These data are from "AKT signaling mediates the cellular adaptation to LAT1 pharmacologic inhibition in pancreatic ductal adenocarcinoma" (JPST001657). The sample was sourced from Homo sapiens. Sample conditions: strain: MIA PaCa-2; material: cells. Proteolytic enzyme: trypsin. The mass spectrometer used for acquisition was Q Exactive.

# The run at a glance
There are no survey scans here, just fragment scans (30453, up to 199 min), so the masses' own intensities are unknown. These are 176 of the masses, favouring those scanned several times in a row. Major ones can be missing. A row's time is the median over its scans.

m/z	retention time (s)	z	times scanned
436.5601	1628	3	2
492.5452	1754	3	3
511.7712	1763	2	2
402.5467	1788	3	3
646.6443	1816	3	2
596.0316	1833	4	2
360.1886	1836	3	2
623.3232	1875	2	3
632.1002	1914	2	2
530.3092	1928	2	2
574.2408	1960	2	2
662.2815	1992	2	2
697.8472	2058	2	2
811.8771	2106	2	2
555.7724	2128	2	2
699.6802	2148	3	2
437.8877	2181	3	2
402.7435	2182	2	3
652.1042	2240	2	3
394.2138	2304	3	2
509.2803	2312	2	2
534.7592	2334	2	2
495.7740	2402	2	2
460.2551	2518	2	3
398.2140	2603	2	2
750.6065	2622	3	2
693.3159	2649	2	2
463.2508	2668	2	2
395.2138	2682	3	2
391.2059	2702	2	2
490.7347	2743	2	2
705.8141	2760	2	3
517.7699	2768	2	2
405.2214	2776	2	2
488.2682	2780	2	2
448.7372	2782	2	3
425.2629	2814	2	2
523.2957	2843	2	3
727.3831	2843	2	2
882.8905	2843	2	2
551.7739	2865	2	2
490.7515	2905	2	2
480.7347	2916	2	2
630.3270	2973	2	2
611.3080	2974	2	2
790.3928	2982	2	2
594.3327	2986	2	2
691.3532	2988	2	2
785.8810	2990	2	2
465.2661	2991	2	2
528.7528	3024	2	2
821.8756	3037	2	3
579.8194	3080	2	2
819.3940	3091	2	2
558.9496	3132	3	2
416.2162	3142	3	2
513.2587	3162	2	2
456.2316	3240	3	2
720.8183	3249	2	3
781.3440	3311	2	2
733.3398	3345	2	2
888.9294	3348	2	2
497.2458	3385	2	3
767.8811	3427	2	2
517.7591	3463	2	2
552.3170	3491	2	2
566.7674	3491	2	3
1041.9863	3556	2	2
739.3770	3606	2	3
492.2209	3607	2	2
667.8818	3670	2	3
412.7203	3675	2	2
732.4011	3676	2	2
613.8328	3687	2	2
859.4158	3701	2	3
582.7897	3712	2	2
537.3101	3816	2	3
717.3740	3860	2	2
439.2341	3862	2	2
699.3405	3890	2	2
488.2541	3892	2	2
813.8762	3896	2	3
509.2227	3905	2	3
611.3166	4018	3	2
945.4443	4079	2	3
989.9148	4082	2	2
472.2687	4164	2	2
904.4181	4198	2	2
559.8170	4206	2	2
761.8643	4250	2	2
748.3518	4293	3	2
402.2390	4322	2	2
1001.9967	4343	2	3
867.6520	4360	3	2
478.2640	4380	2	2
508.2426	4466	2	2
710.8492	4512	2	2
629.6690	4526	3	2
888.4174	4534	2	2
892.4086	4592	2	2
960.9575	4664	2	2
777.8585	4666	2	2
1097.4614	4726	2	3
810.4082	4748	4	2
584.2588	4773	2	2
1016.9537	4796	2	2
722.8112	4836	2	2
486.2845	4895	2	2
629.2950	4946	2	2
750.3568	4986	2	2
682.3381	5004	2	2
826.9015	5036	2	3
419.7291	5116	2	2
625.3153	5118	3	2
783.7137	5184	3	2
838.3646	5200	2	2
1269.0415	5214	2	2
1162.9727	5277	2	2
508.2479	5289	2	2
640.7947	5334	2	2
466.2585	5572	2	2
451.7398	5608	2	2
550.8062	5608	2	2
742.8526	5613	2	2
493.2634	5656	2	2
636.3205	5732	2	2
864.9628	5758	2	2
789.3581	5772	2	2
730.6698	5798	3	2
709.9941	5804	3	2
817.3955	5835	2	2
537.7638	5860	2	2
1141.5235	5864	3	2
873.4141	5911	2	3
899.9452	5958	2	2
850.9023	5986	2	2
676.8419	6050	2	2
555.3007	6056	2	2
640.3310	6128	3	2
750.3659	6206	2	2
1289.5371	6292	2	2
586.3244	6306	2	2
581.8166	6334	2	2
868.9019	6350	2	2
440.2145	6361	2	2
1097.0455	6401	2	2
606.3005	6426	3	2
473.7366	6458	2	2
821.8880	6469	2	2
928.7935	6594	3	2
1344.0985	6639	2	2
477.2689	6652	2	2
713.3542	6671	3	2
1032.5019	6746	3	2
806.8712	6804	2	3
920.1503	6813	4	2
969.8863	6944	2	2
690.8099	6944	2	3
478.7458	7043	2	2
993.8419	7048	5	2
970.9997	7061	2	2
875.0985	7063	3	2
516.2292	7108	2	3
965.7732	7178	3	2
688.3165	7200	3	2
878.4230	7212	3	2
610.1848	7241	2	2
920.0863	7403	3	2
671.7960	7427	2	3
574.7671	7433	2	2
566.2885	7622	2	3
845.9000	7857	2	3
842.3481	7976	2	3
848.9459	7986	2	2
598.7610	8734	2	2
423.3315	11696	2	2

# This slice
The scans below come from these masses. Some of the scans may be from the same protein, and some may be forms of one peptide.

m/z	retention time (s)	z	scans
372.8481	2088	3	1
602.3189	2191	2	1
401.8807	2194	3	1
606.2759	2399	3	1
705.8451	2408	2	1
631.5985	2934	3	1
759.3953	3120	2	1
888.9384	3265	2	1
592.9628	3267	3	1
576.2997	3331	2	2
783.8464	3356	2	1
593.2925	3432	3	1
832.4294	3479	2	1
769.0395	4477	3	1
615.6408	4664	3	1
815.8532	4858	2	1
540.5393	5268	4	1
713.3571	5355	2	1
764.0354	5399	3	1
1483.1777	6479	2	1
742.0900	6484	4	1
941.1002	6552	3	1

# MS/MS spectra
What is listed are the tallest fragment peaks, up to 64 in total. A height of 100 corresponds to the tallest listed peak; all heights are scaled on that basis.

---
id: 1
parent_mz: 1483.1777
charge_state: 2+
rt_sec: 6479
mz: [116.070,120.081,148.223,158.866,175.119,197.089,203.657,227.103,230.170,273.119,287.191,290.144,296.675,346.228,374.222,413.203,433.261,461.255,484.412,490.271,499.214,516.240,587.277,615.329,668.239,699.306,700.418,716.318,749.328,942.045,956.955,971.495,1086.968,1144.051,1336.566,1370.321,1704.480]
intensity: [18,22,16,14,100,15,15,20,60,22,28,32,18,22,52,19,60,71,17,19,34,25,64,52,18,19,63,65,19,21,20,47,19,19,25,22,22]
Explained peaks:
y_1	175.119
b_3	461.255
y_6	716.318
y_5	587.277
a_3	433.261
whole tag	230.170
b_2	374.222
b_5	615.329
b_8	971.495
y_4-NH3	499.214
y_2	290.144
b_1	287.191
y_4	516.240
y_12	1336.566
y_2-NH3	273.119
a_2	346.228
immonium F	120.081
PE internal	227.103
Best hit: (+229.16)-GSSPGIQDTLEAEDGAFETDEAPEDR (high, 90%)

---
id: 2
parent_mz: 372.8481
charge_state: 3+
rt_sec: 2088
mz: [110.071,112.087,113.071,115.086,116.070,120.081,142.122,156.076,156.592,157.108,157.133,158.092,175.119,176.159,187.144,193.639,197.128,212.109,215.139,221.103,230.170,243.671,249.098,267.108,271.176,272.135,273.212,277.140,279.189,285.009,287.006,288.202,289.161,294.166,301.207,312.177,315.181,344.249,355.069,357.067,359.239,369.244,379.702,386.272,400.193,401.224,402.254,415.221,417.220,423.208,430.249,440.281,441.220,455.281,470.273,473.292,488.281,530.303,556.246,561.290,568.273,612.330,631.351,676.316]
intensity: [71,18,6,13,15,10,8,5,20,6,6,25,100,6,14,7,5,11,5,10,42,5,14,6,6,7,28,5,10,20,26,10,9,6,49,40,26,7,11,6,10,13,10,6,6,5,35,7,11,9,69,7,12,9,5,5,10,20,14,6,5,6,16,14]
Explained peaks:
y_1	175.119
immonium H	110.071
b_2	430.249
b_1	301.207
whole tag	230.170
y_2	312.177
a_2	402.254
a_1	273.212
y_1-NH3	158.092
y_2++	156.592
immonium R-NH3	112.087
y_4	556.246
EH-H2O internal	249.098
b_4	676.316
y_3	441.220
y_3-H2O++	212.109
y_3-H2O	423.208
y_2-H2O	294.166
y_1-H2O	157.108
EH internal	267.108
b_3	561.290
Best hit: (+229.16)-AEMDEHR (very high, 99%)

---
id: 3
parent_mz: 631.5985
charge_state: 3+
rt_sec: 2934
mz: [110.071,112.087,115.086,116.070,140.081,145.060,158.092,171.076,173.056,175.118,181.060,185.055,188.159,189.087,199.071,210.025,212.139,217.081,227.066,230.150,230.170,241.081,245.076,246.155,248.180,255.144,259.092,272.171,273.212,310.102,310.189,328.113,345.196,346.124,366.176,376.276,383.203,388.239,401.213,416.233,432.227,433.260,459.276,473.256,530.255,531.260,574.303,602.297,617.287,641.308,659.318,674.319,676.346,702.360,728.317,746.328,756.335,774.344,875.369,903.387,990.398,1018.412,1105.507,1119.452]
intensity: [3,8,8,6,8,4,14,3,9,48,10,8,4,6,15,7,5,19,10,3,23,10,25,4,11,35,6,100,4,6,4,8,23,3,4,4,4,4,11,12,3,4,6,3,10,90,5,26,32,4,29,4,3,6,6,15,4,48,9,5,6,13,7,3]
Explained peaks:
y_2	272.171
b_3	531.260
b_6	774.344
y_1	175.118
y_2-NH3	255.144
y_5	617.287
b_5	659.318
b_4	602.297
DE internal	245.076
whole tag	230.170
b_1	345.196
ES internal	217.081
y_6	746.328
ES-H2O internal	199.071
y_1-NH3	158.092
b_8	1018.412
b_2	416.233
y_3	401.213
EE-H2O internal	241.081
y_4	530.255
DE-H2O internal	227.066
GD internal	173.056
y_7	875.369
immonium R-NH3	112.087
EES-H2O internal	328.113
EE internal	259.092
y_6-H2O	728.317
y_8	990.398
ES-CO internal	189.087
a_4	574.303
b_7	903.387
GD-CO internal	145.060
a_2	388.239
y_3-H2O	383.203
b_5-H2O	641.308
b_6-H2O	756.335
EES internal	346.124
Best hit: (+229.16)-DADAGDEDEESEEPR (very high, 99%)

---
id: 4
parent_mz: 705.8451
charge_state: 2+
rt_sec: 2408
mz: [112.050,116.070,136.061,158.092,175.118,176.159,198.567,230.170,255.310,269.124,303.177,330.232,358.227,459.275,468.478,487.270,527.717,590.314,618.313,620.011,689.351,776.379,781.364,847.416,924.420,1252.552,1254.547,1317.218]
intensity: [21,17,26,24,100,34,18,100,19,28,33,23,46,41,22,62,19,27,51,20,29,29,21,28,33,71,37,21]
Explained peaks:
whole tag	230.170
y_1	175.118
b_2	487.270
b_3	618.313
b_1	358.227
a_2	459.275
y_9	924.420
y_2	303.177
b_4	689.351
b_5	776.379
b_6	847.416
a_3	590.314
y_1-NH3	158.092
a_1	330.232
Best hit: (+229.16)-QEMASASSSQR (very high, 99%)

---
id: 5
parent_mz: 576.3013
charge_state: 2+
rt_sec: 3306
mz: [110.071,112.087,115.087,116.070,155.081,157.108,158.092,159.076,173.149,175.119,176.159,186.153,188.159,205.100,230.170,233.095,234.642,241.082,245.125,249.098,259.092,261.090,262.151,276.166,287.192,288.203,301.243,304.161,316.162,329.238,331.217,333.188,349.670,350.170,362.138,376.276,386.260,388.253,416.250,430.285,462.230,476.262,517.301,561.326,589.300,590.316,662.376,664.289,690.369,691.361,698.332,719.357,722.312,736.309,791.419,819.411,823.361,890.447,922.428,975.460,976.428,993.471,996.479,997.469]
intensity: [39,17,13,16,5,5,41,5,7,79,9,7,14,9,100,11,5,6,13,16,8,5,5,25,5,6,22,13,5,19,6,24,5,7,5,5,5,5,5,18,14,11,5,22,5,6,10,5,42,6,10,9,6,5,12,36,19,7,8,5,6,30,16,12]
Explained peaks:
whole tag	230.170
y_1	175.119
b_4	690.369
y_1-NH3	158.092
b_5	819.411
y_3	333.188
a_1	301.243
b_3	561.326
b_1	329.238
y_7	823.361
b_2	430.285
immonium R-NH3	112.087
y_4	462.230
y_2-NH3	245.125
a_5	791.419
TM internal	233.095
a_4	662.376
TM-CO internal	205.100
EE internal	259.092
b_6	890.447
EE-H2O internal	241.082
y_6	722.312
TME internal	362.138
ME internal	261.090
y_1-H2O	157.108
y_2	262.151
AS internal	159.076
y_3-NH3	316.162
Best hit: (+229.16)-VTMEEASR (very high, 99%)

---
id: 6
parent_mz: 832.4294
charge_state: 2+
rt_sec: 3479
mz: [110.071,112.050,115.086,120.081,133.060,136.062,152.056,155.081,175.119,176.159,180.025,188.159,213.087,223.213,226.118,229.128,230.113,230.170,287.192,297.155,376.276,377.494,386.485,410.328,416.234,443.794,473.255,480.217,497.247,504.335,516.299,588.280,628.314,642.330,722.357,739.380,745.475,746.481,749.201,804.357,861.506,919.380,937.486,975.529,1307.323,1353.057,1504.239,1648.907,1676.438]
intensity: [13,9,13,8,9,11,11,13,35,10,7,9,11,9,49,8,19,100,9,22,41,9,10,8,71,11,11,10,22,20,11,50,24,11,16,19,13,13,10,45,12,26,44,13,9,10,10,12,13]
Explained peaks:
whole tag	230.170
b_4	588.280
b_6	804.357
y_1	376.276
b_7	919.380
y_2	504.335
y_6	975.529
y_4	745.475
b_3	473.255
b_1	287.192
Best hit: (+229.16)-GGEDTN(+0.98)DLQQK(+229.16) (very high, 98%)

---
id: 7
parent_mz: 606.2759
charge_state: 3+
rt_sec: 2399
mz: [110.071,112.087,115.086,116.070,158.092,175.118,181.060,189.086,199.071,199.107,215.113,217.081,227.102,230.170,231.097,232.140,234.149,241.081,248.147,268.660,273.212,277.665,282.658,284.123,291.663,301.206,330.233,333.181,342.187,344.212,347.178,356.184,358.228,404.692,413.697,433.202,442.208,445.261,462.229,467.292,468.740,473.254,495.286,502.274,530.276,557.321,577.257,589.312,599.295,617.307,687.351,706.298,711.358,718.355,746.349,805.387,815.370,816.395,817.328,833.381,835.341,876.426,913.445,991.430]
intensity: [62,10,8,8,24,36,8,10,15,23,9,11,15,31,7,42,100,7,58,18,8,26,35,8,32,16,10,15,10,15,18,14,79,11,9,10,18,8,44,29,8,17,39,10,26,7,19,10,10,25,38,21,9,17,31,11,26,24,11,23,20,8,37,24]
Explained peaks:
b_2	358.228
immonium H	110.071
b_3++	248.147
y_4	462.229
y_2	232.140
b_3	495.286
y_1	175.118
b_4-H2O++	282.658
b_4++	291.663
whole tag	230.170
a_3	467.292
y_9	991.430
y_1-NH3	158.092
y_6	706.298
y_7	835.341
y_5	577.257
b_7++	442.208
b_5-H2O++	347.178
b_1	301.206
SE-H2O internal	199.071
b_5++	356.184
b_6-H2O++	404.692
y_7-H2O	817.328
SE internal	217.081
SE-CO internal	189.086
immonium R-NH3	112.087
b_7-H2O++	433.202
a_2	330.233
y_2-NH3	215.113
b_5	711.358
b_6++	413.697
a_1	273.212
TE internal	231.097
Best hit: (+229.16)-AGHSEN(+0.98)GVEEDTEGR (very high, 99%)

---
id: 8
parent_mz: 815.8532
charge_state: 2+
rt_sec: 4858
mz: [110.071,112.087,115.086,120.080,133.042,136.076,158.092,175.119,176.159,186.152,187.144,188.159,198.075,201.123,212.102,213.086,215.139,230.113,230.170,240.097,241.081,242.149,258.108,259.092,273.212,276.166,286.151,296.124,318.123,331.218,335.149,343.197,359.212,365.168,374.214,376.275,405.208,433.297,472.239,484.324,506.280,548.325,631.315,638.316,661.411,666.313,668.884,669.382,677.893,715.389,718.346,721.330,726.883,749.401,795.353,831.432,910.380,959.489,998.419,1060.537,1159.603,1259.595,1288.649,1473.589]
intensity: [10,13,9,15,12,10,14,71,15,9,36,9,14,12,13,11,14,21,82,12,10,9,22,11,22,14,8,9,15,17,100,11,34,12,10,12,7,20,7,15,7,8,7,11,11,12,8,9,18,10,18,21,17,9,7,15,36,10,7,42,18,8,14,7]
Explained peaks:
y_2	335.149
whole tag	230.170
y_1	175.119
b_5	910.380
b_1	359.212
y_6	721.330
a_1	331.218
immonium F	120.080
y_2-NH3	318.123
y_1-NH3	158.092
immonium R-NH3	112.087
b_3	666.313
immonium C(cam)	133.042
a_3	638.316
b_2	506.280
b_4	795.353
Best hit: (+229.16)-EFC(+57.02)EN(+0.98)LSADC(+57.02)R (very high, 99%)

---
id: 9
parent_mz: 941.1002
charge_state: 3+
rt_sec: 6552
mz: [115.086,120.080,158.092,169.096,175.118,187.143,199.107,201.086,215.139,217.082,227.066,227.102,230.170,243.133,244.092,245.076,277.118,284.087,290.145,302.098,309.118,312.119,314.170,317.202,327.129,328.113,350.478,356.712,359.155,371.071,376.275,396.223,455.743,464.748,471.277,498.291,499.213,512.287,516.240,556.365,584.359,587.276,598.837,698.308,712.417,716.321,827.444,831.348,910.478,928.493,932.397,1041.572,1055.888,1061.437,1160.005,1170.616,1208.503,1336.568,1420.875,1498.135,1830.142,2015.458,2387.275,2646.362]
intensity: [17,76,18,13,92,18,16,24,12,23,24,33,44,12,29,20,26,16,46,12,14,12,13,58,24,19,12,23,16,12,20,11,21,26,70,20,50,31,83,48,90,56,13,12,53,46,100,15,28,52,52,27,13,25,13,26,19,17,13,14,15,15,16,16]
Compared with scan 1, this peptide measures about 144.06 Da lighter. The peaks in common include scan 1's y_1, y_2, y_4, y_5, y_6 and y_12. Moved by the same mass: that scan's b_3 to 317.202 (b_1 here), b_5 to 471.277 (b_3 here), b_8 to 827.444 (b_6 here).
Explained peaks:
b_6	827.444
y_1	175.118
b_4	584.359
y_4	516.240
immonium F	120.080
b_3	471.277
b_1	317.202
y_5	587.276
b_5	712.417
b_7	928.493
y_8	932.397
y_4-NH3	499.213
a_4	556.365
y_2	290.145
y_6	716.321
whole tag	230.170
PE internal	227.102
QD internal	244.092
b_7-H2O	910.478
b_8	1041.572
b_9	1170.616
FE internal	277.118
y_9	1061.437
EA internal	201.086
ED-H2O internal	227.066
DT internal	217.082
ED internal	245.076
y_10	1208.503
TL-CO internal	187.143
y_1-NH3	158.092
y_12	1336.568
EDG-H2O internal	284.087
PE-CO internal	199.107
y_7	831.348
AP internal	169.096
LEA internal	314.170
y_6-H2O	698.308
TL internal	215.139
EDG internal	302.098
LE internal	243.133
PGIQ internal	396.223
Best hit: (+229.16)-SPGIQDTLEAEDGAFETDEAPEDR (very high, 99%)

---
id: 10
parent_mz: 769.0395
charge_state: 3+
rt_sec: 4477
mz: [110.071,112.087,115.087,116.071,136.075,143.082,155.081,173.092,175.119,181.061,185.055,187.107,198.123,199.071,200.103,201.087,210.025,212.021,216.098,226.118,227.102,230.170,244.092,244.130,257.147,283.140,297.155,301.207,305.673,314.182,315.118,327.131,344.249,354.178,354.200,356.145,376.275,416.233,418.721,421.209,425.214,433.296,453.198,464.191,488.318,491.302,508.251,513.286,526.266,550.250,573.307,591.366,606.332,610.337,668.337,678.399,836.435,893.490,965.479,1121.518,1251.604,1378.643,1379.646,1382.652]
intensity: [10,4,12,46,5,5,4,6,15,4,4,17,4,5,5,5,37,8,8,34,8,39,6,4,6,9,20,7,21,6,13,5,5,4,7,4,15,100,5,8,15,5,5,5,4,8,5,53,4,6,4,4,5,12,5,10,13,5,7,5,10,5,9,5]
Explained peaks:
b_2	416.233
b_3	513.286
y_1	116.071
whole tag	230.170
TAA-H2O internal	226.118
QAP internal	297.155
y_2	187.107
QAPQ internal	425.214
b_6	836.435
b_4	610.337
b_10	1251.604
PPPE internal	421.209
b_7	965.479
b_1	301.207
PPPEE internal	550.250
PPEE internal	453.198
TAA internal	244.130
PEE internal	356.145
Best hit: (+229.16)-ADPPPEESQAPQAQTAAAEAP (high, 90%)

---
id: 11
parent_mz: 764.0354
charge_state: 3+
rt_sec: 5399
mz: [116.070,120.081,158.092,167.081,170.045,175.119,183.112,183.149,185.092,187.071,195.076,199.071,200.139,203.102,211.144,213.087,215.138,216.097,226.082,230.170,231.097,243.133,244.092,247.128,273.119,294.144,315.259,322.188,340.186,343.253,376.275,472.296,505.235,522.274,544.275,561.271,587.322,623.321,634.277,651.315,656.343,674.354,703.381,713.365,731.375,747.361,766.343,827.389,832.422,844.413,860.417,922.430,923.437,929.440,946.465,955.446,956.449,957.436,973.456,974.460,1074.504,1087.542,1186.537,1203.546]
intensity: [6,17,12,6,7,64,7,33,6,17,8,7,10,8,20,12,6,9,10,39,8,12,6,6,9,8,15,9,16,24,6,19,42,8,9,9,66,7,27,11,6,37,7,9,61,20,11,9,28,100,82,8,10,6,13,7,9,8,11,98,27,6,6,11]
Explained peaks:
y_7	844.413
b_7	974.460
b_6	860.417
b_3	587.322
y_1	175.119
b_5	731.375
y_4	505.235
whole tag	230.170
b_4	674.354
PL-CO internal	183.149
a_6	832.422
y_5	634.277
y_9	1074.504
b_1	343.253
y_6	747.361
PL internal	211.144
b_2	472.296
GE internal	187.071
EPL internal	340.186
a_1	315.259
a_7	946.465
ET-H2O internal	213.087
LE internal	243.133
y_1-NH3	158.092
y_10	1203.546
y_8	973.456
EN-H2O internal	226.082
b_5-H2O	713.365
y_7-NH3	827.389
b_7-H2O	956.449
y_2-NH3	273.119
SQ internal	216.097
ET internal	231.097
ET-CO internal	203.102
b_7-NH3	957.436
a_5	703.381
y_8-H2O	955.446
EN internal	244.092
b_8	1087.542
LE-CO internal	215.138
b_4-H2O	656.343
Best hit: (+229.16)-IEDSGENLETEPLESQDR (very high, 99%)

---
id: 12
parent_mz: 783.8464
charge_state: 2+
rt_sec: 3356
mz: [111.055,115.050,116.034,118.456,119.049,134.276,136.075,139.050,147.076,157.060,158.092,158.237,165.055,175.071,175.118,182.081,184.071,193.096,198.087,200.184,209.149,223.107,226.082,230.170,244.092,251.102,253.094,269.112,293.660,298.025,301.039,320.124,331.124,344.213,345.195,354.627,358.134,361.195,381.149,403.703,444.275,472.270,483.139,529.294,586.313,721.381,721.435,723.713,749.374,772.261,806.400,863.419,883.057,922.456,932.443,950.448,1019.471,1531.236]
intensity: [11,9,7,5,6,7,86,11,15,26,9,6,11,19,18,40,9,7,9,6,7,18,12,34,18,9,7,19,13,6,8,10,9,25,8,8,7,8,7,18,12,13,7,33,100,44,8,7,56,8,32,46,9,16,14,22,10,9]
Explained peaks:
b_4	586.313
immonium Y	136.075
b_5	749.374
b_7	863.419
a_5	721.381
y_1	182.081
whole tag	230.170
b_3	529.294
b_6	806.400
SS-H2O internal	157.060
b_1	344.213
b_8	950.448
y_2	269.112
SS internal	175.071
a_8	922.456
SS-CO internal	147.076
b_8-H2O	932.443
b_2	472.270
a_2	444.275
b_9-H2O	1019.471
y_2-H2O	251.102
GG internal	115.050
Best hit: (+229.16)-NQGGYGGSSSSSSY (very high, 99%)

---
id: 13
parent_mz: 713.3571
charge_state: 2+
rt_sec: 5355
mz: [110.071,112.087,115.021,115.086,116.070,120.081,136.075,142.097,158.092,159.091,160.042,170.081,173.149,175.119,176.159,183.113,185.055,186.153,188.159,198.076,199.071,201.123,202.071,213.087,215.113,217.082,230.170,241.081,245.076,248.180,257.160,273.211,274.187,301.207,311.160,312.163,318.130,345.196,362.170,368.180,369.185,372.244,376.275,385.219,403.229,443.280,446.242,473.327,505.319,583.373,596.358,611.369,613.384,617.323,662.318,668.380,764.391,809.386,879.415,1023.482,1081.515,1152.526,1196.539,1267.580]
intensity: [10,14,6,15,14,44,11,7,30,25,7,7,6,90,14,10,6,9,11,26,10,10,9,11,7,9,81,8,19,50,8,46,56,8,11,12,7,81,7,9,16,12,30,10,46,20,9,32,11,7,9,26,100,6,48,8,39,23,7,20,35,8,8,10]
Explained peaks:
y_1	175.119
b_1	345.196
whole tag	230.170
y_2	274.187
b_4	662.318
y_3	403.229
immonium F	120.081
y_6	764.391
y_9	1081.515
y_1-NH3	158.092
b_5	809.386
b_7	1023.482
DE internal	245.076
immonium R-NH3	112.087
TD-H2O internal	199.071
y_3-H2O	385.219
b_2	446.242
TD internal	217.082
b_8	1152.526
y_2-NH3	257.160
TTD internal	318.130
y_7	879.415
DFV internal	362.170
y_5	617.323
Best hit: (+229.16)-N(+0.98)TTDFVDEVR (very high, 99%)

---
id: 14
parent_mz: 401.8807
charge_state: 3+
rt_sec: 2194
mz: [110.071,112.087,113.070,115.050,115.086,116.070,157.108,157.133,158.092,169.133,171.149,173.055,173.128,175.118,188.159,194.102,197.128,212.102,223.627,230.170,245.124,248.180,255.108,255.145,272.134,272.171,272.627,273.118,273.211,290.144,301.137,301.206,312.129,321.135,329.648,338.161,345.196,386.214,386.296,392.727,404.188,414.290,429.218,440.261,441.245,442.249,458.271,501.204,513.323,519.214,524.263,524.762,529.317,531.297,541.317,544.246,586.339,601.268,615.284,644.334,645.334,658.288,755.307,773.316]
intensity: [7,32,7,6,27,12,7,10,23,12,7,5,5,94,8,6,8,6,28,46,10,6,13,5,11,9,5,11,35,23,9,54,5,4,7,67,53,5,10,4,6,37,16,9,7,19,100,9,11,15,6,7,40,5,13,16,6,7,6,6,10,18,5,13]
Explained peaks:
y_1	175.118
y_6++	338.161
b_1	301.206
whole tag	230.170
b_3	529.317
b_2	414.290
a_1	273.211
immonium R-NH3	112.087
y_3++	223.627
y_1-NH3	158.092
y_2	290.144
y_6-NH3	658.288
y_3-NH3	429.218
y_4-NH3	544.246
y_7-NH3	773.316
y_2-H2O	272.134
y_2-NH3	273.118
a_2	386.296
y_5-NH3++	301.137
y_1-H2O	157.108
y_5-NH3	601.268
y_6-NH3++	329.648
b_4	586.339
GG internal	115.050
DG internal	173.055
y_4-NH3++	272.627
Best hit: (+229.16)-ALDGGDRDR (very high, 99%)

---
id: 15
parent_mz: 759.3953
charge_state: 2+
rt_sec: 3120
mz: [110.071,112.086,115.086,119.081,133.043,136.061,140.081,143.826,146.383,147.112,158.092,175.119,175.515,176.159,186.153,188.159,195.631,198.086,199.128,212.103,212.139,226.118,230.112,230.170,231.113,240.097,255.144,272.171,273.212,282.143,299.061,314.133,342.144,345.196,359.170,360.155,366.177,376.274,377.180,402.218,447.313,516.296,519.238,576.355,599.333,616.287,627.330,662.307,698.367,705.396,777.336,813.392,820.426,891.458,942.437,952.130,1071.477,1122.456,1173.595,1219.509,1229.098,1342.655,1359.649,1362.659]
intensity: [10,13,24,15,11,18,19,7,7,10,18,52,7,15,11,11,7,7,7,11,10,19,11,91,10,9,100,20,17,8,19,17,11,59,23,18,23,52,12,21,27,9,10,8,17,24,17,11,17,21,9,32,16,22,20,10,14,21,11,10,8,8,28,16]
Explained peaks:
whole tag	230.170
b_1	345.196
y_1	376.274
b_6	813.392
y_2	447.313
y_6	891.458
b_2	402.218
y_4	705.396
b_7	942.437
b_4	627.330
a_4	599.333
b_5	698.367
y_5	820.426
b_8	1071.477
y_9	1173.595
y_3	576.355
Best hit: (+229.16)-DGPQADEEAK(+229.16) (very high, 99%)

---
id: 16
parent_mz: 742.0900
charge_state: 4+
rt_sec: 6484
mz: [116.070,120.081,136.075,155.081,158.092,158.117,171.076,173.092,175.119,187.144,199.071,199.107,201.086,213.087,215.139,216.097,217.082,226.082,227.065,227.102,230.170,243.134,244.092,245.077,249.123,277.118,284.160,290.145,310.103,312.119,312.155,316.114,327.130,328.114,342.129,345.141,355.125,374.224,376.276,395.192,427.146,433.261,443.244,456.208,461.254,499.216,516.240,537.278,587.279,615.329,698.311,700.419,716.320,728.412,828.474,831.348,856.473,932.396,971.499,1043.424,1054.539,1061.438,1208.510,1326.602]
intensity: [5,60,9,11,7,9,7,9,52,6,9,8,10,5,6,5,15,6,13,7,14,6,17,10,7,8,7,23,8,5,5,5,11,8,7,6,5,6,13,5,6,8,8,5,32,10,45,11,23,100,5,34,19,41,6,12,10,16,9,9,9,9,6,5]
Same neutral mass as scan 1, in a different charge state and at about the same time. Recurring here: scan 1's b_3, b_5, b_8, y_1, y_2, y_4, y_5 and y_6.
Explained peaks:
b_5	615.329
immonium F	120.081
y_1	175.119
y_4	516.240
b_6	728.412
a_6	700.419
b_3	461.254
y_5	587.279
y_2	290.145
y_6	716.320
QD internal	244.092
y_8	932.396
DT internal	217.082
whole tag	230.170
ED-H2O internal	227.065
y_7	831.348
PG internal	155.081
QDT-H2O internal	327.130
EA internal	201.086
ED internal	245.077
b_7	856.473
y_4-NH3	499.216
DT-H2O internal	199.071
EA-CO internal	173.092
b_9-H2O	1054.539
y_9	1061.438
b_8	971.499
y_9-H2O	1043.424
a_3	433.261
FE internal	277.118
PE-CO internal	199.107
b_3-H2O	443.244
PE internal	227.102
FE-CO internal	249.123
PED internal	342.129
y_1-NH3	158.092
TL internal	215.139
b_2	374.224
LE internal	243.134
TL-CO internal	187.144
QDT internal	345.141
a_7	828.474
y_10	1208.510
QD-CO internal	216.097
AED internal	316.114
y_6-H2O	698.311
Best hit: (+229.16)-GSSPGIQDTLEAEDGAFETDEAPEDR (very high, 99%)

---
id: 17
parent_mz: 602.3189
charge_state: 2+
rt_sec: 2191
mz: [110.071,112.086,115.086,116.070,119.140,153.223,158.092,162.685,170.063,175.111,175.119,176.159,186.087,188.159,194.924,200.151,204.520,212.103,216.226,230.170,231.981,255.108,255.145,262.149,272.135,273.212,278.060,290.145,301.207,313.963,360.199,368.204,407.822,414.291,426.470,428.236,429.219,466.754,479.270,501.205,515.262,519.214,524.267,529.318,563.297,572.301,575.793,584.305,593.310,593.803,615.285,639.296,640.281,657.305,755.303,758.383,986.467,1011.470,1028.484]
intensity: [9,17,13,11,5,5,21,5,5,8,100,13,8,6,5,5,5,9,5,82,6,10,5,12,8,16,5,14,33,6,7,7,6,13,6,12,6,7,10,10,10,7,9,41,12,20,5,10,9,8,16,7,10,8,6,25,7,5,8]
The same neutral mass as scan 14, at another charge and at about the same time. Shared peaks include that scan's b_1, b_2, b_3, y_1 and y_2.
Explained peaks:
y_1	175.119
whole tag	230.170
b_3	529.318
b_1	301.207
b_6	758.383
y_1-NH3	158.092
immonium R-NH3	112.086
a_1	273.212
y_2	290.145
b_2	414.291
y_3-H2O	428.236
b_8++	515.262
precursor-H2O++	593.310
y_2-H2O	272.135
precursor-NH3++	593.803
y_6-H2O	657.305
y_3-NH3	429.219
Best hit: (+229.16)-ALDGGDRDR (very high, 98%)

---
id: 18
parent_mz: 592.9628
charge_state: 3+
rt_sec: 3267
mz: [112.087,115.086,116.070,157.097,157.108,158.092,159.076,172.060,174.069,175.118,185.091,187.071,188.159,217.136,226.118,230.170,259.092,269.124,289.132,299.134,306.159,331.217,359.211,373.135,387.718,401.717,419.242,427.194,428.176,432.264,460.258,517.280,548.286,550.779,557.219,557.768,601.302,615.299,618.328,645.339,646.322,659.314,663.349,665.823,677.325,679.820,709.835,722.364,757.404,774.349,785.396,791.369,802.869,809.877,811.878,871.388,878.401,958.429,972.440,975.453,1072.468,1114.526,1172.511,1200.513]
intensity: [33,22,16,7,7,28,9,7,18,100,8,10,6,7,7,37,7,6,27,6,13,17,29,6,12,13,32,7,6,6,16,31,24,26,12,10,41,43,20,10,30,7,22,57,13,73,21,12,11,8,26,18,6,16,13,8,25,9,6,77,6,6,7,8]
Explained peaks:
y_1	175.118
y_8	975.453
b_10++	679.820
b_9++	615.299
whole tag	230.170
immonium R-NH3	112.087
y_3	419.242
b_3	517.280
b_4	646.322
b_1	359.211
y_1-NH3	158.092
y_2-NH3	289.132
b_5-NH3	785.396
b_8++	550.779
y_7	878.401
y_4	548.286
y_12++	709.835
a_4	618.328
y_6	791.369
a_1	331.217
b_2	460.258
y_5	677.325
y_2	306.159
b_5++	401.717
PSNEE internal	557.219
GE internal	187.071
y_9-NH3++	557.768
y_8-NH3	958.429
TG internal	159.076
PS internal	185.091
y_6-NH3	774.349
y_11++	659.314
EE internal	259.092
y_1-H2O	157.108
PS-CO internal	157.097
PSN internal	299.134
PSNE internal	428.176
NEE internal	373.135
a_2	432.264
y_9-NH3	1114.526
Best hit: (+229.16)-ETGERPSNEEIMR (very high, 99%)

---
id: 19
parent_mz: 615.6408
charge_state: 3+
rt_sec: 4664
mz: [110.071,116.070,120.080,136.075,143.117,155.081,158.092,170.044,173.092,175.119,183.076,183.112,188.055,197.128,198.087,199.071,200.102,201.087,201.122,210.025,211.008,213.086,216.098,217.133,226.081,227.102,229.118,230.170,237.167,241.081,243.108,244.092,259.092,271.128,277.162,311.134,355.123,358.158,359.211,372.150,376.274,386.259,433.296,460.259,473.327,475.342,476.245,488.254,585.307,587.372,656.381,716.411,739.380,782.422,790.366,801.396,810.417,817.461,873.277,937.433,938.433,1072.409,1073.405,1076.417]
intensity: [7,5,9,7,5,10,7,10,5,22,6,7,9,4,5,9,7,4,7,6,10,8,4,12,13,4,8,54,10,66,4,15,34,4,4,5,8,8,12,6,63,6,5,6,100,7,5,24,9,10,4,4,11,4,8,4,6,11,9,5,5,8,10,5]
Explained peaks:
whole tag	230.170
b_2	488.254
y_1	175.119
b_1	359.211
b_5	739.380
b_3	585.307
immonium F	120.080
y_7	790.366
y_1-NH3	158.092
a_2	460.259
b_6	810.417
y_4	476.245
y_8 M+1	938.433
y_8	937.433
a_6	782.422
Best hit: (+229.16)-EEPPGAPFAENTAER picked at isotope +1 (very high, 99%)

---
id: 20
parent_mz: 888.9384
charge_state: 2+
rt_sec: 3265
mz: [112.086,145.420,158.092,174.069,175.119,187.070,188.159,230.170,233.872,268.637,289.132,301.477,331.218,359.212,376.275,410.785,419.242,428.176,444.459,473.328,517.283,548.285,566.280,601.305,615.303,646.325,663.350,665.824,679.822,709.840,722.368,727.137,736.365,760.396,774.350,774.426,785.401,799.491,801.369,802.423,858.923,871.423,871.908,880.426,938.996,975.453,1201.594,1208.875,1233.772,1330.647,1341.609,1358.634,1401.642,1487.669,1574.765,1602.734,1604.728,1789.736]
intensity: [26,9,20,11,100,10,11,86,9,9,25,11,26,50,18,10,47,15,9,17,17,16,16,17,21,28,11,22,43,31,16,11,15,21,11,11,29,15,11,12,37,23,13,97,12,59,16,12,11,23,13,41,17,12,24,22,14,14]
Same neutral mass as scan 18, in a different charge state and at about the same time. Recurring here: scan 18's b_4, b_9++, b_10++, y_1, y_3, y_4, y_8 and y_12++.
Explained peaks:
y_1	175.119
precursor-NH3++	880.426
whole tag	230.170
y_8	975.453
b_1	359.212
y_3	419.242
b_10++	679.822
b_10	1358.634
y_12++	709.840
b_5-NH3	785.401
b_4	646.325
immonium R-NH3	112.086
a_1	331.218
y_2-NH3	289.132
a_10	1330.647
b_9++	615.303
y_1-NH3	158.092
b_3	517.283
y_12-NH3	1401.642
y_4	548.285
y_9++	566.280
PSNE internal	428.176
b_11++	736.365
b_10-NH3	1341.609
b_5	802.423
y_6-NH3	774.350
a_5	774.426
GE internal	187.070
Best hit: (+229.16)-ETGERPSNEEIMR (very high, 99%)

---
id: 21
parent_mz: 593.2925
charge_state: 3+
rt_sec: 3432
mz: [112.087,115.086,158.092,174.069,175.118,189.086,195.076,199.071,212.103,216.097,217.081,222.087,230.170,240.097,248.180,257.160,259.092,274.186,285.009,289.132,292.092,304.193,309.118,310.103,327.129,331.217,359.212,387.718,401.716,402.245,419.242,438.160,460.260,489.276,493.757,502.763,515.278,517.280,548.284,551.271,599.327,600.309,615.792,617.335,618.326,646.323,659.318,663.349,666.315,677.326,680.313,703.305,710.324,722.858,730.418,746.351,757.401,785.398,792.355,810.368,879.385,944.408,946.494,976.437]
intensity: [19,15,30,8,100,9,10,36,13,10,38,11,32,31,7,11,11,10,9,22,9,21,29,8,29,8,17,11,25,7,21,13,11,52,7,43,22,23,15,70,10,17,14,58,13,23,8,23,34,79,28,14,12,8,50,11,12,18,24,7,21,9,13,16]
Against scan 18, the neutral mass is about 0.99 Da heavier. Shared peaks include that scan's b_2, b_3, b_4, b_5++, y_1, y_3, y_4 and y_5. Shifted by that mass, divided by the ion's charge: that scan's b_8++ to 551.271, b_9++ to 615.792, b_10++ to 680.313, y_6 to 792.355, y_7 to 879.385.
Explained peaks:
y_1	175.118
y_5	677.326
b_8++	551.271
whole tag	230.170
y_1-NH3	158.092
b_10++	680.313
b_5++	401.716
y_6	792.355
b_3	517.280
b_4	646.323
y_2-NH3	289.132
y_3	419.242
y_7	879.385
immonium R-NH3	112.087
b_5-NH3	785.398
b_1	359.212
y_8	976.437
y_4	548.284
b_9++	615.792
a_4	618.326
y_12++	710.324
b_2	460.260
EE internal	259.092
a_1	331.217
y_5-H2O	659.318
b_7++	493.757
Best hit: (+229.16)-ETGERPSN(+0.98)EEIMR (very high, 99%)

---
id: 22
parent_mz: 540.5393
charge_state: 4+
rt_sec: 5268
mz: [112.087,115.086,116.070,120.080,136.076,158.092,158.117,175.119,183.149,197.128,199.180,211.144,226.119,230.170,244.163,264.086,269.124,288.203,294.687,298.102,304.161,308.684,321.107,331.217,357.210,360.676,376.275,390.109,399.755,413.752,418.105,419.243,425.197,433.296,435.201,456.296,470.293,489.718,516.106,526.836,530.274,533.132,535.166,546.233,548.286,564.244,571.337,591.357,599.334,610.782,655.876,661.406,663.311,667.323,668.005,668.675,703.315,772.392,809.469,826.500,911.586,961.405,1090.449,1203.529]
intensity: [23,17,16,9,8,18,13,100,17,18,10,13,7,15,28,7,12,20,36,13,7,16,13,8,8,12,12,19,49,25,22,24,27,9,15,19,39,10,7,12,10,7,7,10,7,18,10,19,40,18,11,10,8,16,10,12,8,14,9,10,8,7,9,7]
Explained peaks:
y_1	175.119
b_3-NH3	599.334
b_6++	470.293
b_2++	244.163
y_6++	425.197
b_5++	413.752
immonium R-NH3	112.087
b_8++	591.357
y_1-NH3	158.092
y_4	564.244
y_9++	610.782
PL-CO internal	183.149
y_10++	667.323
b_3++	308.684
whole tag	230.170
y_3	435.201
y_12++	772.392
PL internal	211.144
b_7++	526.836
y_5++	360.676
b_9++	655.876
y_4-H2O	546.233
y_7++	489.718
b_5	826.500
y_8-NH3	1090.449
b_5-NH3	809.469
y_5-NH3	703.315
b_4++	357.210
b_1	331.217
y_7-NH3	961.405
y_2	304.161
y_9-NH3	1203.529
Best hit: (+229.16)-TREPLILEEEREMER (very high, 99%)

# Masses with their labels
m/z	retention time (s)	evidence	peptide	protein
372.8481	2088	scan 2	(+229.16)-AEMDEHR	TAOK1 (or a close relative)
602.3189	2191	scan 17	(+229.16)-ALDGGDRDR	SCAF1
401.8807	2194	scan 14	(+229.16)-ALDGGDRDR	SCAF1
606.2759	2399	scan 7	(+229.16)-AGHSEN(+0.98)GVEEDTEGR	OGFR
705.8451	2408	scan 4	(+229.16)-QEMASASSSQR	HNRNPA1 (or a close relative)
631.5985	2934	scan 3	(+229.16)-DADAGDEDEESEEPR	OGFR
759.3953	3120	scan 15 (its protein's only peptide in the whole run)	(+229.16)-DGPQADEEAK(+229.16)	AP1G2 (rests on one peptide)
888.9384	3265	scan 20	(+229.16)-ETGERPSNEEIMR	LETM1
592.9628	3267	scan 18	(+229.16)-ETGERPSNEEIMR	LETM1
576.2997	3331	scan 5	(+229.16)-VTMEEASR	PCYT1A
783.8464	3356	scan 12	(+229.16)-NQGGYGGSSSSSSY	HNRNPA1 (or a close relative)
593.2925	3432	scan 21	(+229.16)-ETGERPSN(+0.98)EEIMR	LETM1
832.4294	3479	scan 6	(+229.16)-GGEDTN(+0.98)DLQQK(+229.16)	WIZ
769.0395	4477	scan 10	(+229.16)-ADPPPEESQAPQAQTAAAEAP	WIZ
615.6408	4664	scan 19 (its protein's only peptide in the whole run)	(+229.16)-EEPPGAPFAENTAER picked at isotope +1	SETD1A (rests on one peptide)
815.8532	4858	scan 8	(+229.16)-EFC(+57.02)EN(+0.98)LSADC(+57.02)R	PPP2R1A
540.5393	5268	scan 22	(+229.16)-TREPLILEEEREMER	WDR3
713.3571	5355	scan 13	(+229.16)-N(+0.98)TTDFVDEVR	RPP38
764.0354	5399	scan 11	(+229.16)-IEDSGENLETEPLESQDR	RPP38
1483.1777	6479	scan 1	(+229.16)-GSSPGIQDTLEAEDGAFETDEAPEDR	WDR3
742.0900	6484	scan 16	(+229.16)-GSSPGIQDTLEAEDGAFETDEAPEDR	WDR3
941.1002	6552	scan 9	(+229.16)-SPGIQDTLEAEDGAFETDEAPEDR	WDR3

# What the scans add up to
- Scans 1, 9, 16 and 22: 3 peptides of WD repeat-containing protein 3 (WDR3, Q9UNX4). These scans cover residues 239-264 and 705-719 of its 943 residues.
- Scans 3 and 7: 2 peptides of Opioid growth factor receptor (OGFR, Q9NZT2). These scans cover residues 35-49 and 493-507 of its 677 residues.
- Scans 4 and 12: 2 peptides of Heterogeneous nuclear ribonucleoprotein A1 (HNRNPA1, P09651). These scans cover residues 184-194 and 353-366 of its 372 residues. Each could also come from a close relative.
- Scans 6 and 10: 2 peptides of Protein Wiz (WIZ, O95785). These scans cover residues 1550-1560 and 1631-1651 of its 1651 residues.
- Scans 11 and 13: 2 peptides of Ribonuclease P protein subunit p38 (RPP38, P78345). These scans cover residues 185-194 and 212-229 of its 283 residues.